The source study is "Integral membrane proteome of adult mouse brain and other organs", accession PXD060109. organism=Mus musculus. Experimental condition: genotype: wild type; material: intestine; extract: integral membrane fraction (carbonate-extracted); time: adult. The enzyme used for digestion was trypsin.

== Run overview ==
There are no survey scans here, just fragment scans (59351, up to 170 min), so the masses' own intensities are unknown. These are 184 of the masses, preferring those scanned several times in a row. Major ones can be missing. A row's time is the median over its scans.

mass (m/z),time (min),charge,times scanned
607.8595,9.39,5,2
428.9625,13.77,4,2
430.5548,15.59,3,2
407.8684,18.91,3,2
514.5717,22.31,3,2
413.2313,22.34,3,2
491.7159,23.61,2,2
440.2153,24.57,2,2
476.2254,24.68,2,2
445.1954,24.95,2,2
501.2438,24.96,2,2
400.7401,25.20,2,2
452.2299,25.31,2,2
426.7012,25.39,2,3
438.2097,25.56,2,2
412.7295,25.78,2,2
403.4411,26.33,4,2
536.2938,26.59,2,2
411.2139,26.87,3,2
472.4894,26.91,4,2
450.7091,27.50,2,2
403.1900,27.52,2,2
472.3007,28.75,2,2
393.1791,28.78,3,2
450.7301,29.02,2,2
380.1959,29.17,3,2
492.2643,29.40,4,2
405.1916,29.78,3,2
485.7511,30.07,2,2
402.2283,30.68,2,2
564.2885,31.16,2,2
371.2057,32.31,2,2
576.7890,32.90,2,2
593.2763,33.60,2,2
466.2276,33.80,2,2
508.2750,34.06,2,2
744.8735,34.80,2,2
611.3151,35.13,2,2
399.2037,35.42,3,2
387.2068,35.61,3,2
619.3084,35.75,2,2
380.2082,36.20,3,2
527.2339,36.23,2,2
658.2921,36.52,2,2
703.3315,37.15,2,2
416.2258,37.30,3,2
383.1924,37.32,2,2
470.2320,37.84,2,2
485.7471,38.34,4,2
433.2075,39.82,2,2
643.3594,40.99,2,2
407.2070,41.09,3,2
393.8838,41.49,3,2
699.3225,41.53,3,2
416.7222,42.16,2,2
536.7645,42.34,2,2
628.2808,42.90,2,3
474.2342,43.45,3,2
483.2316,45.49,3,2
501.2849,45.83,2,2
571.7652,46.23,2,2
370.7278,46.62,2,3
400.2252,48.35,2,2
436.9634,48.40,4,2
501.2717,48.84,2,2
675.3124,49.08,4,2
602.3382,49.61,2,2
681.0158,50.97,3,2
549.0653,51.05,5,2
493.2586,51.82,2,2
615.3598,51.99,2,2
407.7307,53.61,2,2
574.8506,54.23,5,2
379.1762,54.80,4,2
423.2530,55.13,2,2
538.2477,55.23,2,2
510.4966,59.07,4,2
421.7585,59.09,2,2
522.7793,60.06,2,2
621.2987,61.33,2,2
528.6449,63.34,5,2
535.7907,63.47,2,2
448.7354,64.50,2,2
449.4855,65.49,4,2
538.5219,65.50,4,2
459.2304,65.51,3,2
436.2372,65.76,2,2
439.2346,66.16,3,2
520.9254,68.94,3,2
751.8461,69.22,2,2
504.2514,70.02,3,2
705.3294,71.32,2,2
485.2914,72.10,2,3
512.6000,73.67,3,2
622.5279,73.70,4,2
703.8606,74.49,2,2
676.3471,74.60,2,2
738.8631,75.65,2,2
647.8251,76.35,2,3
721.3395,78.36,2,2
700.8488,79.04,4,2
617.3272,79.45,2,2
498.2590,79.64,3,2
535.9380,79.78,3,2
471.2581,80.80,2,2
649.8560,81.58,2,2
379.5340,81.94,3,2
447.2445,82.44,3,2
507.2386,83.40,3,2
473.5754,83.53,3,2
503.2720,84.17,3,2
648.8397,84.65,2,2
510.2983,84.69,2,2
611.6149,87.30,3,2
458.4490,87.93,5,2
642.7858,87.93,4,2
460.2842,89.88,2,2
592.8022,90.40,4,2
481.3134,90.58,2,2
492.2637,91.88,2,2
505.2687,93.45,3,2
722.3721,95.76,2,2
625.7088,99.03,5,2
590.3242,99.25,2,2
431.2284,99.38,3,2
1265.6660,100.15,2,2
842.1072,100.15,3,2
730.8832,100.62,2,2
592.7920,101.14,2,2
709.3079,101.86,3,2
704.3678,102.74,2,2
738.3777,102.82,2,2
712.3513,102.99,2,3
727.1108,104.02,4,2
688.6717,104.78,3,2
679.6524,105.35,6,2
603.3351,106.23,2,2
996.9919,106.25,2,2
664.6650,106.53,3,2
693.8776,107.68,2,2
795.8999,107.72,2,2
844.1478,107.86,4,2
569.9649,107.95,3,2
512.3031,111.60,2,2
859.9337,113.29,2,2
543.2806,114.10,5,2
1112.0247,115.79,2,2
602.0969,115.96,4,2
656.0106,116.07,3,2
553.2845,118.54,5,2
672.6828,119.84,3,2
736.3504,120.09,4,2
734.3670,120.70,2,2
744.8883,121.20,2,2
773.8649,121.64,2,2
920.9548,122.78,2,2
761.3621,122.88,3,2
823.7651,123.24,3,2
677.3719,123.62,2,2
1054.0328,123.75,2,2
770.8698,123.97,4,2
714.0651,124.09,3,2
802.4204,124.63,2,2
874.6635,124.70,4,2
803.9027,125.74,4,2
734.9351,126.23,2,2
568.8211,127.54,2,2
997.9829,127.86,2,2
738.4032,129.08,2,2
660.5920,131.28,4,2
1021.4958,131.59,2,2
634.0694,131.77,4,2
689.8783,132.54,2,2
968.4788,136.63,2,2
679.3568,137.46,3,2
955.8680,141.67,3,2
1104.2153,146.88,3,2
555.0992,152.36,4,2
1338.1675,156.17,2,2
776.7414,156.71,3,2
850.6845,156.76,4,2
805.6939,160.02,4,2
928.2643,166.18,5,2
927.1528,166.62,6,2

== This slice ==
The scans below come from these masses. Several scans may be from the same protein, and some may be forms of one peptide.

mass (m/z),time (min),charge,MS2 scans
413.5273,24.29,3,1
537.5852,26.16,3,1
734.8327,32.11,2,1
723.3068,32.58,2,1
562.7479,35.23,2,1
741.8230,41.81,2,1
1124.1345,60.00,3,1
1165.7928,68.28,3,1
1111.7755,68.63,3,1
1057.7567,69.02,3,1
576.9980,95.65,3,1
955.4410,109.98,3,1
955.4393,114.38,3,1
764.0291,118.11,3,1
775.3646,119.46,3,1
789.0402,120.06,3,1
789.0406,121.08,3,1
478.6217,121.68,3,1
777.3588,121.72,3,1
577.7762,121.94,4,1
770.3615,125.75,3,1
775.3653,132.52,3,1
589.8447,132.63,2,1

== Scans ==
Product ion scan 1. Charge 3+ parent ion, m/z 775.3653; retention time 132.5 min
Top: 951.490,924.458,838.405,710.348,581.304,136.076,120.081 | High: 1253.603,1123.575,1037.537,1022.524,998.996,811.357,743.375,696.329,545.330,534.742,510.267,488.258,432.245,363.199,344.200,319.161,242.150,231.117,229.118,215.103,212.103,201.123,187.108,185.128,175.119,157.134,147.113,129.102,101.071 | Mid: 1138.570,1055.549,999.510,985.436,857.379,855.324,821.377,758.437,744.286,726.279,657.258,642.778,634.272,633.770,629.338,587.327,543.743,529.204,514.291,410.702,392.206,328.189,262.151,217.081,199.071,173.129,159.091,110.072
Best hit: ESPYDH(ox)QSLQTALQEAFTSR (prob. 0.45) / ESP(ox)YDHQSLQTALQEAFTSR (prob. 0.25)
The doubt is over which residue is modified.
From: Epithelial cell adhesion molecule (Epcam, Q99JW5), if the peptide is right
Explained peaks (top candidate): {"101.071": "imm. Q", "110.072": "imm. H", "120.081": "imm. F", "136.076": "imm. Y", "157.134": "AL-28 internal", "173.129": "SL-28 internal", "175.119": "y1", "185.128": "AL internal", "199.071": "b2-18", "201.123": "SL internal", "217.081": "b2", "242.150": "LQ internal", "262.151": "y2", "363.199": "y3", "410.702": "y7-18^2+", "510.267": "y4", "529.204": "PYDH(ox) internal", "581.304": "y5", "642.778": "b11-18^2+", "710.348": "y6", "821.377": "y7-17", "838.405": "y7", "855.324": "b7-18", "951.490": "y8", "1022.524": "y9", "1123.575": "y10"}

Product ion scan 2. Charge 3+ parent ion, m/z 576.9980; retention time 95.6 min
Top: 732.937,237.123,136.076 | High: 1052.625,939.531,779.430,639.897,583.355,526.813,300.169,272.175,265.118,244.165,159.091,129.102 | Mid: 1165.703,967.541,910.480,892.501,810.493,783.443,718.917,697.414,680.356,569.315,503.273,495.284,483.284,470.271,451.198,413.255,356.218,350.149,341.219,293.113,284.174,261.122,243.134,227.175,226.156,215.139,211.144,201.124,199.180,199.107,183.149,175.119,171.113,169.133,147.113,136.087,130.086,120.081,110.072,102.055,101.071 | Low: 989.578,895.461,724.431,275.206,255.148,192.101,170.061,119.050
Best hit: TYWIIIELKHKER (prob. 0.99)
From: Epithelial cell adhesion molecule (Epcam, Q99JW5)
Explained peaks: {"102.055": "imm. E", "110.072": "imm. H", "136.076": "imm. Y", "159.091": "imm. W", "175.119": "y1", "199.180": "II-28 internal", "215.139": "IE-28 internal", "227.175": "II internal", "237.123": "a2", "243.134": "IE internal", "265.118": "b2", "272.175": "WI-28 internal", "300.169": "WI internal", "350.149": "YW internal", "356.218": "IIE internal", "413.255": "WII internal", "451.198": "b3", "470.271": "y7^2+", "526.813": "y8^2+", "569.315": "y4", "583.355": "y9^2+", "639.897": "y10^2+", "697.414": "y5", "732.937": "y11^2+", "810.493": "y6", "939.531": "y7", "1052.625": "y8", "1165.703": "y9"}

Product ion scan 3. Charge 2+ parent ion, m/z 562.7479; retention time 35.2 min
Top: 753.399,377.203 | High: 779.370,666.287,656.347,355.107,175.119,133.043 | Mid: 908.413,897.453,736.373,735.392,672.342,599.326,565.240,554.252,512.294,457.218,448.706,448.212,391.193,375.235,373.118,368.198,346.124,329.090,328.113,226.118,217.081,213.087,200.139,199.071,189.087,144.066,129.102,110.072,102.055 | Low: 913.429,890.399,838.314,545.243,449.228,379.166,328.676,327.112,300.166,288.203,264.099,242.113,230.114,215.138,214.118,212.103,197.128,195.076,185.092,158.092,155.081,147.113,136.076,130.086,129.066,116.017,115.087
Best hit: DTEITC(pam)SER (prob. 0.90)
From: Epithelial cell adhesion molecule (Epcam, Q99JW5)
Explained peaks: {"102.055": "imm. E", "158.092": "y1-17", "175.119": "y1", "189.087": "a2", "199.071": "b2-18", "217.081": "b2", "328.113": "b3-18", "346.124": "b3", "391.193": "y3", "565.240": "y4", "666.287": "y5", "779.370": "y6", "890.399": "y7-18", "908.413": "y7"}

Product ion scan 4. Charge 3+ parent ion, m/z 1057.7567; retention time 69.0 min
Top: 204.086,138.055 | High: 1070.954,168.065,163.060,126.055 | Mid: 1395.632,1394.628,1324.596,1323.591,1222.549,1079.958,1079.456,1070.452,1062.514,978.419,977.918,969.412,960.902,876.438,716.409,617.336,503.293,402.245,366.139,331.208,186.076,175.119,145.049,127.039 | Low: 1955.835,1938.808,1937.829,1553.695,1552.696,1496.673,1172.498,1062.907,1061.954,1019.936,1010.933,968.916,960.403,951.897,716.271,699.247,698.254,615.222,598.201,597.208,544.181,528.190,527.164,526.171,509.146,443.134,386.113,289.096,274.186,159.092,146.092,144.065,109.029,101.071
Best hit: QC(cam)N(HexNAc2Hex5)GTATC(cam)WC(cam)VNTAGVR (prob. 0.90)
From: Epithelial cell adhesion molecule (Epcam, Q99JW5)
Explained peaks: {"101.071": "a1", "138.055": "ox HexNAc fragment", "144.065": "ox HexNAc fragment", "159.092": "imm. W", "168.065": "ox HexNAc-2H2O", "175.119": "y1", "186.076": "ox HexNAc-H2O", "204.086": "ox HexNAc", "274.186": "y2", "289.096": "b2", "331.208": "y3", "366.139": "ox HexHexNAc", "386.113": "b3-17", "402.245": "y4", "443.134": "b4-17", "503.293": "y5", "528.190": "ox Hex2HexNAc", "544.181": "b5-17", "615.222": "b6-17", "617.336": "y6", "716.271": "b7-17", "716.409": "y7", "876.438": "y8", "977.918": "Y0^2+", "978.419": "Y0^2+ iso1", "1062.514": "y9", "1079.456": "Y1^2+", "1079.958": "Y1^2+ iso1", "1222.549": "y10", "1323.591": "y11", "1324.596": "y11 iso1", "1394.628": "y12", "1395.632": "y12 iso1", "1552.696": "y14", "1553.695": "y14 iso1"}

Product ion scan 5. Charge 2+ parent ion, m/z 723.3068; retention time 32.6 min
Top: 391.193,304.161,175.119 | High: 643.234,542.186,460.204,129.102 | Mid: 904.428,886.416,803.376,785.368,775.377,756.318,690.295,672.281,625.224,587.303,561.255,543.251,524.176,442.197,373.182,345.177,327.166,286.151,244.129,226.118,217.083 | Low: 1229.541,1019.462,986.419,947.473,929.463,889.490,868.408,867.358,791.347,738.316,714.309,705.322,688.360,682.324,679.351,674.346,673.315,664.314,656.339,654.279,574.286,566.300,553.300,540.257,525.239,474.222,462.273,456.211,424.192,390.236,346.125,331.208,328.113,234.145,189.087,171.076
Relative to scan 3, the neutral mass is about 321.12 Da heavier. Shared peaks include scan 3's y1 and y3. Moved by the same mass: that scan's y7 to 1229.541 (y10 here).
Best hit: TDKDTEITC(triox)SER (prob. 0.90)
From: Epithelial cell adhesion molecule (Epcam, Q99JW5)
Explained peaks: {"175.119": "y1", "189.087": "a2", "217.083": "b2", "244.129": "DK internal", "286.151": "y2-18", "304.161": "y2", "327.166": "b3-18", "328.113": "DTE-18 internal", "345.177": "b3", "346.125": "DTE internal", "373.182": "y3-18", "391.193": "y3", "442.197": "b4-18", "460.204": "b4", "474.222": "KDTE internal", "524.176": "y4-18", "542.186": "y4", "561.255": "b5", "625.224": "y5-18", "643.234": "y5", "672.281": "b6-18", "690.295": "b6", "714.309": "p-18^2+", "738.316": "y6-18", "756.318": "y6", "785.368": "b7-18", "803.376": "b7", "867.358": "y7-18", "886.416": "b8-18", "904.428": "b8", "986.419": "y8", "1229.541": "y10"}

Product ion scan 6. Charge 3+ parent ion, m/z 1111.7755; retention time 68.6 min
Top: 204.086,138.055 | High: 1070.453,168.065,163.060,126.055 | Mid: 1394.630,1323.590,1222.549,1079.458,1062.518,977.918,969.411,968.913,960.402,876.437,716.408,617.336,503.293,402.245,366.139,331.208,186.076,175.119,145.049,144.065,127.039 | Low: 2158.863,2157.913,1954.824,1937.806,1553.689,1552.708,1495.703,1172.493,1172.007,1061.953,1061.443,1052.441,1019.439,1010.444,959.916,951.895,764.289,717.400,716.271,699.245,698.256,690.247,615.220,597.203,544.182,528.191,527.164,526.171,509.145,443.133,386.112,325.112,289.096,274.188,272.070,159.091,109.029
Best hit: QC(cam)N(HexNAc2Hex6)GTATC(cam)WC(cam)VNTAGVR (prob. 0.90)
From: Epithelial cell adhesion molecule (Epcam, Q99JW5)
Explained peaks: {"138.055": "ox HexNAc fragment", "144.065": "ox HexNAc fragment", "159.091": "imm. W", "168.065": "ox HexNAc-2H2O", "175.119": "y1", "186.076": "ox HexNAc-H2O", "204.086": "ox HexNAc", "272.070": "b2-17", "274.188": "y2", "289.096": "b2", "331.208": "y3", "366.139": "ox HexHexNAc", "386.112": "b3-17", "402.245": "y4", "443.133": "b4-17", "503.293": "y5", "528.191": "ox Hex2HexNAc", "544.182": "b5-17", "615.220": "b6-17", "617.336": "y6", "716.271": "b7-17", "716.408": "y7", "876.437": "y8", "977.918": "Y0^2+", "1062.518": "y9", "1079.458": "Y1^2+", "1222.549": "y10", "1323.590": "y11", "1394.630": "y12", "1552.708": "y14", "1954.824": "Y0", "2157.913": "Y1"}

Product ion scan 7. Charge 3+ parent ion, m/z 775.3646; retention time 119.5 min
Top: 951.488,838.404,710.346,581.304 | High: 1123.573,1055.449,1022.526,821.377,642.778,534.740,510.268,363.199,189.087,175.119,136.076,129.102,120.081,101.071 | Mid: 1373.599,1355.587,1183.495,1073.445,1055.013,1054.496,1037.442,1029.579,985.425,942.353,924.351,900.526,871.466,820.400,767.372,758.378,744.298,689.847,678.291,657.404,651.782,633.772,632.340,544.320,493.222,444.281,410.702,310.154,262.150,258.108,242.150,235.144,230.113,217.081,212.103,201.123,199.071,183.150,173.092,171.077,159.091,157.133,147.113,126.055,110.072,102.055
Best hit: ESP(ox)YDHQSLQTALQEAFTSR (prob. 0.50) / ESPYDH(ox)QSLQTALQEAFTSR (prob. 0.20)
The doubt is over which residue is modified.
From: Epithelial cell adhesion molecule (Epcam, Q99JW5), if the peptide is right
Explained peaks (top candidate): {"101.071": "imm. Q", "102.055": "a1", "110.072": "imm. H", "120.081": "imm. F", "136.076": "imm. Y", "173.092": "TA internal", "175.119": "y1", "189.087": "a2", "199.071": "b2-18", "201.123": "SL internal", "212.103": "QT-18 internal", "217.081": "b2", "230.113": "QT internal", "242.150": "LQ internal", "258.108": "QE internal", "262.150": "y2", "363.199": "y3", "410.702": "y7-18^2+", "510.268": "y4", "581.304": "y5", "642.778": "b11-18^2+", "651.782": "b11^2+", "678.291": "b12-18^2+", "710.346": "y6", "744.298": "P(ox)YDHQS internal", "820.400": "y7-18", "821.377": "y7-17", "838.404": "y7", "942.353": "b8-18", "951.488": "y8", "1022.526": "y9", "1054.496": "y18^2+", "1055.449": "b9-18", "1073.445": "b9", "1123.573": "y10", "1183.495": "b10-18", "1355.587": "b12-18", "1373.599": "b12"}

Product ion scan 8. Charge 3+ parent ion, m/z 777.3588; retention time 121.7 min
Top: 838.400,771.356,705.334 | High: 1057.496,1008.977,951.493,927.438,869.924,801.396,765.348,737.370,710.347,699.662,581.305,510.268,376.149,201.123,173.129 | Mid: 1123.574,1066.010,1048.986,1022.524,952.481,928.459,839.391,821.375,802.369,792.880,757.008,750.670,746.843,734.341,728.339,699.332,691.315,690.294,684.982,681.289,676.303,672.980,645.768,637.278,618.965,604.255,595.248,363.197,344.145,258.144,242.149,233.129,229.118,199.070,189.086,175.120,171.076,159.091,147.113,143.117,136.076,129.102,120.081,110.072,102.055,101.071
Best hit: no confident match

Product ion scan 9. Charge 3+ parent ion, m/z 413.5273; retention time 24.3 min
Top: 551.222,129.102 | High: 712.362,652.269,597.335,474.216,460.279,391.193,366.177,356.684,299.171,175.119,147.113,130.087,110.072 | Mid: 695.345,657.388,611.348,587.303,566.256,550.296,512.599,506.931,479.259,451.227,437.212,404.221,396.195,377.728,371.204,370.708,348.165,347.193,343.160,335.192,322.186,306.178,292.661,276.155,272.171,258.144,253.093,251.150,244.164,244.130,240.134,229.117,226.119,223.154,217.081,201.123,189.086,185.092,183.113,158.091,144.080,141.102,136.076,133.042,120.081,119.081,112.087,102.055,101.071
Best hit: KDTEITC(cam)SER (prob. 0.99)
From: Epithelial cell adhesion molecule (Epcam, Q99JW5)
Explained peaks: {"102.055": "imm. E", "112.087": "imm. R-17", "133.042": "imm. C(cam)", "158.091": "y1-17", "175.119": "y1", "226.119": "b2-18", "244.130": "b2", "391.193": "y3", "474.216": "b4", "551.222": "y4", "587.303": "b5", "652.269": "y5"}

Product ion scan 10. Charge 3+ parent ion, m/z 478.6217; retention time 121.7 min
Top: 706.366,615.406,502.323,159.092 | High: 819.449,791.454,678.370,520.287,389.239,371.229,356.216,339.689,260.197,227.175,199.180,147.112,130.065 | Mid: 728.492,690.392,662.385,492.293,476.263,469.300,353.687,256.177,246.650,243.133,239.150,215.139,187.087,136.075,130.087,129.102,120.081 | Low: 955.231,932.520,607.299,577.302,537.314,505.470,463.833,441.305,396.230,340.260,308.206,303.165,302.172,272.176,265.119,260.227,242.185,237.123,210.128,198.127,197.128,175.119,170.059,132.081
Best hit: VRTYWIIIELK (prob. 0.99)
From: Epithelial cell adhesion molecule (Epcam, Q99JW5)
Explained peaks: {"120.081": "b2-17^2+", "129.102": "y1-18", "130.087": "y1-17", "136.075": "imm. Y", "147.112": "y1", "159.092": "imm. W", "199.180": "II-28 internal", "215.139": "IE-28 internal", "227.175": "II internal", "237.123": "TY-28 internal", "239.150": "b2-17", "242.185": "y2-18", "243.133": "IE internal", "256.177": "b2", "260.197": "y2", "265.119": "TY internal", "308.206": "y5^2+", "340.260": "III internal", "353.687": "b5^2+", "356.216": "IIE internal", "371.229": "y3-18", "389.239": "y3", "469.300": "IIIE internal", "492.293": "a4", "502.323": "y4", "520.287": "b4", "607.299": "RTYW internal", "615.406": "y5", "678.370": "a5", "706.366": "b5", "728.492": "y6", "791.454": "a6", "819.449": "b6"}

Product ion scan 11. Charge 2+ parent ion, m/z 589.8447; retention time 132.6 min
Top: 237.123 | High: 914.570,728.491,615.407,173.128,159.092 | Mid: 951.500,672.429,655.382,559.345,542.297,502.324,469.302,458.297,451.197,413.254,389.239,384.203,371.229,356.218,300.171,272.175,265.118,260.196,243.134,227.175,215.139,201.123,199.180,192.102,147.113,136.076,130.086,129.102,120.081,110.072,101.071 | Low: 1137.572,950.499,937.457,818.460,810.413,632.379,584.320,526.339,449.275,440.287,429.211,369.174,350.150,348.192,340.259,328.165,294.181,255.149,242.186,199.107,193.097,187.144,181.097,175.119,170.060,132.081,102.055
Against scan 10, this peptide measures about 255.17 Da lighter. Recurring here: scan 10's y1, y2, y3, y4, y5 and y6. Moved by the same mass: that scan's b4 to 265.118 (b2 here), b5 to 451.197 (b3 here).
Best hit: TYWIIIELK (prob. 0.99)
From: Epithelial cell adhesion molecule (Epcam, Q99JW5)
Explained peaks: {"102.055": "imm. E", "129.102": "y1-18", "130.086": "y1-17", "136.076": "imm. Y", "147.113": "y1", "159.092": "imm. W", "199.180": "II-28 internal", "215.139": "IE-28 internal", "227.175": "II internal", "237.123": "a2", "242.186": "y2-18", "243.134": "IE internal", "260.196": "y2", "265.118": "b2", "272.175": "WI-28 internal", "300.171": "WI internal", "340.259": "III internal", "350.150": "YW internal", "356.218": "IIE internal", "371.229": "y3-18", "389.239": "y3", "413.254": "WII internal", "449.275": "y7-17^2+", "451.197": "b3", "469.302": "IIIE internal", "502.324": "y4", "526.339": "WIII internal", "615.407": "y5", "728.491": "y6", "914.570": "y7"}

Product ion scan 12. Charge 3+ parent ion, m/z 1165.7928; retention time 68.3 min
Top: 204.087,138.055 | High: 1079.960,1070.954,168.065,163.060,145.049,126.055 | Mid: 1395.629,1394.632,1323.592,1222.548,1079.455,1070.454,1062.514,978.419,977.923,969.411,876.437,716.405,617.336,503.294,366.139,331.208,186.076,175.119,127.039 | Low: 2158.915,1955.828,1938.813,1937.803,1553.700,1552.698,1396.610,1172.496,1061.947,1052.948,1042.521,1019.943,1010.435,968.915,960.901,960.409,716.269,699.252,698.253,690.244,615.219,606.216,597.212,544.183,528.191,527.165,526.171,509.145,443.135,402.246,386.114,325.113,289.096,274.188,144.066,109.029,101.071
Best hit: QC(cam)N(HexNAc2Hex7)GTATC(cam)WC(cam)VNTAGVR (prob. 0.90)
From: Epithelial cell adhesion molecule (Epcam, Q99JW5)
Explained peaks: {"101.071": "a1", "138.055": "ox HexNAc fragment", "144.066": "ox HexNAc fragment", "168.065": "ox HexNAc-2H2O", "175.119": "y1", "186.076": "ox HexNAc-H2O", "204.087": "ox HexNAc", "274.188": "y2", "289.096": "b2", "331.208": "y3", "366.139": "ox HexHexNAc", "386.114": "b3-17", "402.246": "y4", "443.135": "b4-17", "503.294": "y5", "528.191": "ox Hex2HexNAc", "544.183": "b5-17", "606.216": "C(cam)WC(cam)V internal", "615.219": "b6-17", "617.336": "y6", "716.269": "b7-17", "716.405": "y7", "876.437": "y8", "977.923": "Y0^2+", "978.419": "Y0^2+ iso1", "1062.514": "y9", "1079.455": "Y1^2+", "1079.960": "Y1^2+ iso1", "1222.548": "y10", "1323.592": "y11", "1394.632": "y12", "1395.629": "y12 iso1", "1552.698": "y14", "1553.700": "y14 iso1"}

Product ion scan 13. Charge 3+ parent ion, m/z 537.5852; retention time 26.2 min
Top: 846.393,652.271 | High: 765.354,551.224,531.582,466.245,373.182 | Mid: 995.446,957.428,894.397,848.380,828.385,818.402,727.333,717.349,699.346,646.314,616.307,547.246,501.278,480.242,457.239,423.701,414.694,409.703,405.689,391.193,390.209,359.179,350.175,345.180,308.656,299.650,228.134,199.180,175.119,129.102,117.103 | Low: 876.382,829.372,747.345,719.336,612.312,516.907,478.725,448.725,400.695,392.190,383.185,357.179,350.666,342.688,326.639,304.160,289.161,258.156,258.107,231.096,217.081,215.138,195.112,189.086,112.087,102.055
Relative to scan 9, this peptide measures about 372.17 Da heavier. Shared peaks include scan 9's y1, y3, y4 and y5. Moved by the same mass: scan 9's b2 to 616.307 (b5 here), b4 to 846.393 (b7 here).
Best hit: RTDKDTEITC(cam)SER (prob. 0.99)
From: Epithelial cell adhesion molecule (Epcam, Q99JW5)
Explained peaks: {"102.055": "imm. E", "112.087": "imm. R-17", "175.119": "y1", "189.086": "TD-28 internal", "215.138": "IT internal", "217.081": "TD internal", "231.096": "TE internal", "258.156": "b2", "299.650": "b5-18^2+", "304.160": "y2", "308.656": "b5^2+", "326.639": "y5^2+", "350.175": "b6-18^2+", "350.666": "b6-17^2+", "359.179": "b6^2+", "373.182": "b3", "383.185": "y6^2+", "391.193": "y3", "414.694": "b7-18^2+", "423.701": "b7^2+", "480.242": "b8^2+", "501.278": "b4", "531.582": "p-18^3+", "551.224": "y4", "616.307": "b5", "652.271": "y5", "699.346": "b6-18", "717.349": "b6", "747.345": "y6-18", "765.354": "y6", "818.402": "a7", "828.385": "b7-18", "829.372": "b7-17", "846.393": "b7", "876.382": "y7-18", "894.397": "y7", "995.446": "y8"}

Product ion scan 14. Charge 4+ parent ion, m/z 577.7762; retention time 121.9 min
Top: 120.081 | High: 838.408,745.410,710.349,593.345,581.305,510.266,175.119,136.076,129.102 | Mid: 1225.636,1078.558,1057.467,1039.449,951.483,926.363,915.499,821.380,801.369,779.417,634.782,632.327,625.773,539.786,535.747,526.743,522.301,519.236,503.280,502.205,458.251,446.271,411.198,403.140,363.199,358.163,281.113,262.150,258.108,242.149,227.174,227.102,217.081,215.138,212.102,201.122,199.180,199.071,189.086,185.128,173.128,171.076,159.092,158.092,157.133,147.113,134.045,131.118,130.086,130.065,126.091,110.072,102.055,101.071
Best hit: ESPYDHQSLQTALQEAFTSR (prob. 0.99)
From: Epithelial cell adhesion molecule (Epcam, Q99JW5)
Explained peaks: {"101.071": "imm. Q", "102.055": "a1", "110.072": "imm. H", "120.081": "imm. F", "136.076": "imm. Y", "157.133": "AL-28 internal", "158.092": "y1-17", "173.128": "SL-28 internal", "175.119": "y1", "185.128": "AL internal", "189.086": "a2", "199.071": "b2-18", "201.122": "SL internal", "217.081": "b2", "242.149": "LQ internal", "258.108": "QE internal", "262.150": "y2", "363.199": "y3", "411.198": "y7-17^2+", "510.266": "y4", "581.305": "y5", "634.782": "b11-18^2+", "710.349": "y6", "821.380": "y7-17", "838.408": "y7", "926.363": "b8-18", "951.483": "y8", "1039.449": "b9-18", "1057.467": "b9"}

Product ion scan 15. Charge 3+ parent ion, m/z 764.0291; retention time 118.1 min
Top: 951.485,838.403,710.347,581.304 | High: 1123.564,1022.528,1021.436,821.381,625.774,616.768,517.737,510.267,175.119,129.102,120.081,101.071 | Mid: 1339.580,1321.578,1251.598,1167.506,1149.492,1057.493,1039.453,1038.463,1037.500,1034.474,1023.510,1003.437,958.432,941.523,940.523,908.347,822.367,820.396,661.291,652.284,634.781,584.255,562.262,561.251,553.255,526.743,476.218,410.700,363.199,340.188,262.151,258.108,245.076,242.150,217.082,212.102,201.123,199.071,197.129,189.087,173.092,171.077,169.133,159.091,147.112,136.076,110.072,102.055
Compared with scan 14, this peptide measures about 18.01 Da lighter. Recurring here: scan 14's y1, y2, y3, y4, y5, y6, y7 and y8. Shifted by that mass: that scan's b9 to 1039.453.
Best hit: ESPYD(-h2o)HQSLQTALQEAFTSR (prob. 0.60) / ESPYDHQS(-h2o)LQTALQEAFTSR (prob. 0.25)
The doubt is over which residue is modified.
From: Epithelial cell adhesion molecule (Epcam, Q99JW5)
Explained peaks (top candidate): {"101.071": "imm. Q", "102.055": "a1", "110.072": "imm. H", "120.081": "imm. F", "136.076": "imm. Y", "173.092": "TA internal", "175.119": "y1", "189.087": "a2", "199.071": "b2-18", "201.123": "SL internal", "217.082": "b2", "242.150": "LQ internal", "258.108": "QE internal", "262.151": "y2", "363.199": "y3", "410.700": "y7-18^2+", "510.267": "y4", "581.304": "y5", "584.255": "b10^2+", "625.774": "b11-18^2+", "634.781": "b11^2+", "661.291": "b12-18^2+", "710.347": "y6", "820.396": "y7-18", "821.381": "y7-17", "838.403": "y7", "908.347": "b8-18", "951.485": "y8", "1021.436": "b9-18", "1022.528": "y9", "1037.500": "y18^2+", "1039.453": "b9", "1123.564": "y10", "1149.492": "b10-18", "1167.506": "b10", "1321.578": "b12-18", "1339.580": "b12"}

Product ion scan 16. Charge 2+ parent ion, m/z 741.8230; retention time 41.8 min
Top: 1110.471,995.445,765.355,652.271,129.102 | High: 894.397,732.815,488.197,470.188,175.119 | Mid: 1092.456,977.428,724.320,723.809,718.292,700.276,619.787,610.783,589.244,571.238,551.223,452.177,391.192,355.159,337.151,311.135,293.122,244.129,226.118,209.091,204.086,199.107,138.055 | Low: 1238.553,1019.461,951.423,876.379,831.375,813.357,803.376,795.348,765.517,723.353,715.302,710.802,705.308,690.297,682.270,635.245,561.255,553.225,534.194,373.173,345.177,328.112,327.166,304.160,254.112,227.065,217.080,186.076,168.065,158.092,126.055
Compared with scan 5, the neutral mass is about 37.03 Da heavier. The peaks in common include scan 5's y1, y2 and y3.
Best hit: (fo)-TDKDTEITC(cam)SER (prob. 0.85)
From: Epithelial cell adhesion molecule (Epcam, Q99JW5)
Explained peaks: {"158.092": "y1-17", "175.119": "y1", "217.080": "a2", "227.065": "b2-18", "244.129": "DK internal", "304.160": "y2", "345.177": "a3", "355.159": "b3-18", "373.173": "b3", "391.192": "y3", "470.188": "b4-18", "488.197": "b4", "534.194": "y4-17", "551.223": "y4", "571.238": "b5-18", "589.244": "b5", "610.783": "y10-18^2+", "619.787": "y10^2+", "635.245": "y5-17", "652.271": "y5", "690.297": "a6", "700.276": "b6-18", "718.292": "b6", "732.815": "p-18^2+", "765.355": "y6", "803.376": "a7", "813.357": "b7-18", "831.375": "b7", "876.379": "y7-18", "894.397": "y7", "977.428": "y8-18", "995.445": "y8", "1092.456": "b9", "1110.471": "y9"}

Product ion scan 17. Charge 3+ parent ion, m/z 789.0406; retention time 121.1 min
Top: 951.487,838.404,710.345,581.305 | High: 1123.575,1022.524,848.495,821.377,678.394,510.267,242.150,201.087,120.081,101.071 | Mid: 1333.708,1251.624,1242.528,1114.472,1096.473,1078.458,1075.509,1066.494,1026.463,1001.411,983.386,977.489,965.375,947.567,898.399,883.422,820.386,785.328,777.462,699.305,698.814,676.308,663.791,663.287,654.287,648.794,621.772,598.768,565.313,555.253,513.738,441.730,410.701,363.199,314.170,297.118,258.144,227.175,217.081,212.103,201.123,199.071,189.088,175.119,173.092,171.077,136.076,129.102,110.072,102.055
Compared with scan 14, the neutral mass is about 57.02 Da heavier. Shared peaks include that scan's b2, y1, y3, y4, y5, y6, y7 and y8. Shifted by that mass: that scan's b9 to 1114.472.
Best hit: ESPYDH(cam)QSLQTALQEAFTSR (prob. 0.65) / ESPYD(cam)HQSLQTALQEAFTSR (prob. 0.10)
The doubt is over which residue is modified.
From: Epithelial cell adhesion molecule (Epcam, Q99JW5), if the peptide is right
Explained peaks (top candidate): {"101.071": "imm. Q", "102.055": "a1", "110.072": "imm. H", "120.081": "imm. F", "136.076": "imm. Y", "173.092": "TA internal", "175.119": "y1", "189.088": "a2", "199.071": "b2-18", "201.087": "EA internal", "201.123": "SL internal", "217.081": "b2", "242.150": "LQ internal", "363.199": "y3", "410.701": "y7-18^2+", "510.267": "y4", "581.305": "y5", "621.772": "b10^2+", "663.287": "b11-18^2+", "663.791": "b11-18^2+ iso1", "698.814": "b12-18^2+", "699.305": "b12-17^2+", "710.345": "y6", "820.386": "y7-18", "821.377": "y7-17", "838.404": "y7", "951.487": "y8", "983.386": "b8-18", "1022.524": "y9", "1066.494": "y18-17^2+", "1096.473": "b9-18", "1114.472": "b9", "1123.575": "y10", "1242.528": "b10", "1251.624": "y11"}

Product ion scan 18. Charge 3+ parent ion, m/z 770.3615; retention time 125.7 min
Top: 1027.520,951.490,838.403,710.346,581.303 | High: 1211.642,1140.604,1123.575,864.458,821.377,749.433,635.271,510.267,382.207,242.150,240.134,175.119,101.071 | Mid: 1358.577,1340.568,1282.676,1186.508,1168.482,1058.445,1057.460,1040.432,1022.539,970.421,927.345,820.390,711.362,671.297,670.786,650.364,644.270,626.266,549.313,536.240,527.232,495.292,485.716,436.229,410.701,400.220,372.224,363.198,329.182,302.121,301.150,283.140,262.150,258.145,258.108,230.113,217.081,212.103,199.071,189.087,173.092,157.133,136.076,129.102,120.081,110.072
Relative to scan 14, the neutral mass is about 0.99 Da heavier. Shared peaks include scan 14's y1, y2, y3, y4, y5, y6, y7 and y8. Shifted by that mass: scan 14's b9 to 1058.445.
Best hit: ESPYDHQ(deam)SLQTALQEAFTSR (prob. 0.85)
From: Epithelial cell adhesion molecule (Epcam, Q99JW5)
Explained peaks: {"101.071": "imm. Q", "110.072": "imm. H", "120.081": "imm. F", "136.076": "imm. Y", "173.092": "TA internal", "175.119": "y1", "189.087": "a2", "199.071": "b2-18", "212.103": "QT-18 internal", "217.081": "b2", "230.113": "QT internal", "242.150": "LQ internal", "258.108": "QE internal", "262.150": "y2", "283.140": "QTA-18 internal", "301.150": "QTA internal", "329.182": "SLQ internal", "363.198": "y3", "410.701": "y7-18^2+", "510.267": "y4", "581.303": "y5", "635.271": "b11-18^2+", "644.270": "b11^2+", "670.786": "b12-18^2+", "710.346": "y6", "820.390": "y7-18", "821.377": "y7-17", "838.403": "y7", "927.345": "b8-18", "951.490": "y8", "1022.539": "y9", "1040.432": "b9-18", "1058.445": "b9", "1123.575": "y10", "1168.482": "b10-18", "1186.508": "b10", "1340.568": "b12-18", "1358.577": "b12"}

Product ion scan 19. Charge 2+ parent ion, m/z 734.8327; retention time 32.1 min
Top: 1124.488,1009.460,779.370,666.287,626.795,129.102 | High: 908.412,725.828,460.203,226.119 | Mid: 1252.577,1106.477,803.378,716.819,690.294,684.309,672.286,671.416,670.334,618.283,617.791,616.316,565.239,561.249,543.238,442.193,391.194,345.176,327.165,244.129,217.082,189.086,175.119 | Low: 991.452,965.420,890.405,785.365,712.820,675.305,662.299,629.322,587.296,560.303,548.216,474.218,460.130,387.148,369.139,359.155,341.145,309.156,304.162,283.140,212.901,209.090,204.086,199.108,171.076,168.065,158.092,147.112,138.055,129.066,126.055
Relative to scan 3, this peptide measures about 344.17 Da heavier. Recurring here: scan 3's y1, y3, y4, y5, y6 and y7. Moved by the same mass: scan 3's b2 to 561.249 (b5 here), b3 to 690.294 (b6 here).
Best hit: TDKDTEITC(pam)SER (prob. 0.90)
From: Epithelial cell adhesion molecule (Epcam, Q99JW5)
Explained peaks: {"158.092": "y1-17", "175.119": "y1", "189.086": "a2", "217.082": "b2", "244.129": "DK internal", "304.162": "y2", "327.165": "b3-18", "345.176": "b3", "359.155": "DKD internal", "391.194": "y3", "442.193": "b4-18", "460.203": "b4", "474.218": "KDTE internal", "543.238": "b5-18", "548.216": "y4-17", "561.249": "b5", "565.239": "y4", "617.791": "y10-18^2+", "618.283": "y10-17^2+", "626.795": "y10^2+", "662.299": "a6", "666.287": "y5", "672.286": "b6-18", "675.305": "y11-18^2+", "684.309": "y11^2+", "690.294": "b6", "725.828": "p-18^2+", "779.370": "y6", "785.365": "b7-18", "803.378": "b7", "890.405": "y7-18", "908.412": "y7", "991.452": "y8-18", "1009.460": "y8", "1106.477": "y9-18", "1124.488": "y9", "1252.577": "y10"}

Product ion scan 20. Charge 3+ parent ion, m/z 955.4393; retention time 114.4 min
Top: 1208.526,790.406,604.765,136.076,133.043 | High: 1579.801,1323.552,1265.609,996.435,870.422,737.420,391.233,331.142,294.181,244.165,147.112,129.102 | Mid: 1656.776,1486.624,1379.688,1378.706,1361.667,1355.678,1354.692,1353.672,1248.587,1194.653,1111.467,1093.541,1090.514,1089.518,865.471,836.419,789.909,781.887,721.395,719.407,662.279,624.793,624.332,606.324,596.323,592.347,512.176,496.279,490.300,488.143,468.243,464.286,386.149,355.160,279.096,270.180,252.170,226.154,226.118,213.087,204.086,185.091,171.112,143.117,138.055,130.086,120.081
Best hit: (fo)-IKPEGAIQNNDGLYDPDC(cam)DEQGLFK (prob. 0.80) / IK(fo)PEGAIQNNDGLYDPDC(cam)DEQGLFK (prob. 0.05)
The doubt is over which residue is modified.
From: Epithelial cell adhesion molecule (Epcam, Q99JW5)
Explained peaks (top candidate): {"120.081": "imm. F", "129.102": "y1-18", "130.086": "y1-17", "133.043": "imm. C(cam)", "136.076": "imm. Y", "143.117": "GL-28 internal", "147.112": "y1", "171.112": "GL internal", "185.091": "DP-28 internal", "213.087": "DP internal", "226.154": "KP internal", "252.170": "b2-18", "270.180": "b2", "279.096": "YD internal", "294.181": "y2", "355.160": "PEGA internal", "464.286": "y4", "468.243": "PEGAI internal", "488.143": "DPDC(cam) internal", "496.279": "b4", "592.347": "y5", "604.765": "y10^2+", "606.324": "b6-18", "624.332": "b6", "624.793": "b12-17^2+", "662.279": "y11^2+", "719.407": "b7-18", "721.395": "y6", "737.420": "b7", "836.419": "y7", "865.471": "b8", "996.435": "y8", "1111.467": "y9", "1208.526": "y10", "1248.587": "b12-17", "1265.609": "b12", "1323.552": "y11", "1361.667": "b13-17", "1378.706": "b13", "1486.624": "y12", "1656.776": "b15"}

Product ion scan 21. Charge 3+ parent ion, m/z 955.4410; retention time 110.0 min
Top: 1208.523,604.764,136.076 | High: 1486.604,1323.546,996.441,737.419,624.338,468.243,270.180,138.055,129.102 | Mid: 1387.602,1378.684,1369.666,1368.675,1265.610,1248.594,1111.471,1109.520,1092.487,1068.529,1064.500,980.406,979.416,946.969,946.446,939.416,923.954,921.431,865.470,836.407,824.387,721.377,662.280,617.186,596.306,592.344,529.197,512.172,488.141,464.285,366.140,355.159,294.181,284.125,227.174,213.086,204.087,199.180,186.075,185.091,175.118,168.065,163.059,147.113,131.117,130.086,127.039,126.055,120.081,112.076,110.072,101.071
Best hit: (fo)-IKPEGAIQNNDGLYDPDC(cam)DEQGLFK (prob. 0.80) / IK(fo)PEGAIQNNDGLYDPDC(cam)DEQGLFK (prob. 0.05)
The doubt is over which residue is modified.
From: Epithelial cell adhesion molecule (Epcam, Q99JW5)
Explained peaks (top candidate): {"101.071": "imm. Q", "120.081": "imm. F", "129.102": "y1-18", "130.086": "y1-17", "136.076": "imm. Y", "147.113": "y1", "185.091": "DP-28 internal", "213.086": "DP internal", "270.180": "b2", "284.125": "PEG internal", "294.181": "y2", "355.159": "PEGA internal", "464.285": "y4", "468.243": "PEGAI internal", "488.141": "DPDC(cam) internal", "592.344": "y5", "596.306": "PEGAIQ internal", "604.764": "y10^2+", "617.186": "PDC(cam)DE internal", "624.338": "b6", "662.280": "y11^2+", "721.377": "y6", "737.419": "b7", "836.407": "y7", "865.470": "b8", "979.416": "y8-17", "996.441": "y8", "1111.471": "y9", "1208.523": "y10", "1248.594": "b12-17", "1265.610": "b12", "1323.546": "y11", "1378.684": "b13", "1486.604": "y12"}

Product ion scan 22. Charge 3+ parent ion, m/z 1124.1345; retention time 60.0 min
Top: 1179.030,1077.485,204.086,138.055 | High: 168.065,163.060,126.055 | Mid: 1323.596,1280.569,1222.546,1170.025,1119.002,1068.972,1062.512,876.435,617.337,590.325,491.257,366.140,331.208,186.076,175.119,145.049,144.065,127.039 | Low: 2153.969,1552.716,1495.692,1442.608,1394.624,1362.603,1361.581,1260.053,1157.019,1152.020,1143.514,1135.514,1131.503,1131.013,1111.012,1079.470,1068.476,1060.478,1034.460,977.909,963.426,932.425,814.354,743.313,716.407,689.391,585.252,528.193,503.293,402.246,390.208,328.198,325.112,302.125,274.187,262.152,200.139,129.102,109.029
Best hit: AKQC(cam)N(HexNAc2Hex5)GTATC(cam)WC(cam)VNTAGVR (prob. 0.90)
From: Epithelial cell adhesion molecule (Epcam, Q99JW5)
Explained peaks: {"138.055": "ox HexNAc fragment", "144.065": "ox HexNAc fragment", "168.065": "ox HexNAc-2H2O", "175.119": "y1", "186.076": "ox HexNAc-H2O", "200.139": "b2", "204.086": "ox HexNAc", "274.187": "y2", "328.198": "b3", "331.208": "y3", "366.140": "ox HexHexNAc", "402.246": "y4", "503.293": "y5", "528.193": "ox Hex2HexNAc", "617.337": "y6", "716.407": "y7", "743.313": "b7-17", "814.354": "b8-17", "876.435": "y8", "932.425": "b9", "1062.512": "y9", "1077.485": "Y0^2+", "1179.030": "Y1^2+", "1222.546": "y10", "1280.569": "Y2^2+", "1323.596": "y11", "1361.581": "Y3^2+", "1394.624": "y12", "1442.608": "Y4^2+", "1495.692": "y13", "2153.969": "Y0"}

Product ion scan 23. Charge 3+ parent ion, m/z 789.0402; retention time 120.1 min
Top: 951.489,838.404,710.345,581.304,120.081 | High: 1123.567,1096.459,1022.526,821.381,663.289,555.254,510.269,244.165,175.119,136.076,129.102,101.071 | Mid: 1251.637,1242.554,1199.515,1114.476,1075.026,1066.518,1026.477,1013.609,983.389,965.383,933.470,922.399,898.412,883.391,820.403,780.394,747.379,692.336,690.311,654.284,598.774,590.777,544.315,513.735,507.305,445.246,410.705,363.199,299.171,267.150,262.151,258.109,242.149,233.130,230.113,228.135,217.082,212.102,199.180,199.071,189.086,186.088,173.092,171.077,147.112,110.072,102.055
Against scan 14, the neutral mass is about 57.02 Da heavier. Shared peaks include that scan's y1, y2, y3, y4, y5, y6, y7 and y8. Shifted by that mass: that scan's b9 to 1114.476.
Best hit: ESPYDH(cam)QSLQTALQEAFTSR (prob. 0.65) / ESPYD(cam)HQSLQTALQEAFTSR (prob. 0.10)
The doubt is over which residue is modified.
From: Epithelial cell adhesion molecule (Epcam, Q99JW5), if the peptide is right
Explained peaks (top candidate): {"101.071": "imm. Q", "102.055": "a1", "110.072": "imm. H", "120.081": "imm. F", "136.076": "imm. Y", "173.092": "TA internal", "175.119": "y1", "189.086": "a2", "199.071": "b2-18", "212.102": "QT-18 internal", "217.082": "b2", "230.113": "QT internal", "242.149": "LQ internal", "258.109": "QE internal", "262.151": "y2", "363.199": "y3", "410.705": "y7-18^2+", "510.269": "y4", "581.304": "y5", "663.289": "b11-18^2+", "692.336": "y6-18", "710.345": "y6", "820.403": "y7-18", "821.381": "y7-17", "838.404": "y7", "933.470": "y8-18", "951.489": "y8", "983.389": "b8-18", "1022.526": "y9", "1026.477": "y17^2+", "1066.518": "y18-17^2+", "1075.026": "y18^2+", "1096.459": "b9-18", "1114.476": "b9", "1123.567": "y10", "1242.554": "b10", "1251.637": "y11"}

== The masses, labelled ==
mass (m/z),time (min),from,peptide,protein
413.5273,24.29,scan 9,KDTEITC(cam)SER,Epcam
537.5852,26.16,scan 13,RTDKDTEITC(cam)SER,Epcam
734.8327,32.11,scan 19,TDKDTEITC(pam)SER,Epcam
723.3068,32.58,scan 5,TDKDTEITC(triox)SER,Epcam
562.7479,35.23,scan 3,DTEITC(pam)SER,Epcam
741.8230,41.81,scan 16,(fo)-TDKDTEITC(cam)SER,Epcam
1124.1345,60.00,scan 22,AKQC(cam)N(HexNAc2Hex5)GTATC(cam)WC(cam)VNTAGVR,Epcam
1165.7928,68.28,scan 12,QC(cam)N(HexNAc2Hex7)GTATC(cam)WC(cam)VNTAGVR,Epcam
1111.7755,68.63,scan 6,QC(cam)N(HexNAc2Hex6)GTATC(cam)WC(cam)VNTAGVR,Epcam
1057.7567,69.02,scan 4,QC(cam)N(HexNAc2Hex5)GTATC(cam)WC(cam)VNTAGVR,Epcam
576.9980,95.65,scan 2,TYWIIIELKHKER,Epcam
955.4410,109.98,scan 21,(fo)-IKPEGAIQNNDGLYDPDC(cam)DEQGLFK (site uncertain),Epcam
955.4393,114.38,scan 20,(fo)-IKPEGAIQNNDGLYDPDC(cam)DEQGLFK (site uncertain),Epcam
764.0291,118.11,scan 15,ESPYD(-h2o)HQSLQTALQEAFTSR (site uncertain),Epcam
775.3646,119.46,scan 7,ESP(ox)YDHQSLQTALQEAFTSR (uncertain),"Epcam, if the peptide is right"
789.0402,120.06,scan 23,ESPYDH(cam)QSLQTALQEAFTSR (uncertain),"Epcam, if the peptide is right"
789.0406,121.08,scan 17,ESPYDH(cam)QSLQTALQEAFTSR (uncertain),"Epcam, if the peptide is right"
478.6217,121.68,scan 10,VRTYWIIIELK,Epcam
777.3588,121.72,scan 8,unlabelled,-
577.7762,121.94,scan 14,ESPYDHQSLQTALQEAFTSR,Epcam
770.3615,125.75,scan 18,ESPYDHQ(deam)SLQTALQEAFTSR,Epcam
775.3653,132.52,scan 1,ESPYDH(ox)QSLQTALQEAFTSR (only a guess),"Epcam, if the peptide is right"
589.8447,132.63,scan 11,TYWIIIELK,Epcam

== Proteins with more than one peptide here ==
- Scans 2, 3, 4, 5, 6, 9, 10, 11, 12, 13, 14, 15, 16, 18, 19, 20, 21 and 22: 11 peptides of Epithelial cell adhesion molecule (Epcam, Q99JW5). These scans cover residues 82-173 of its 315 residues. Scans 1, 7, 17 and 23 may belong here too.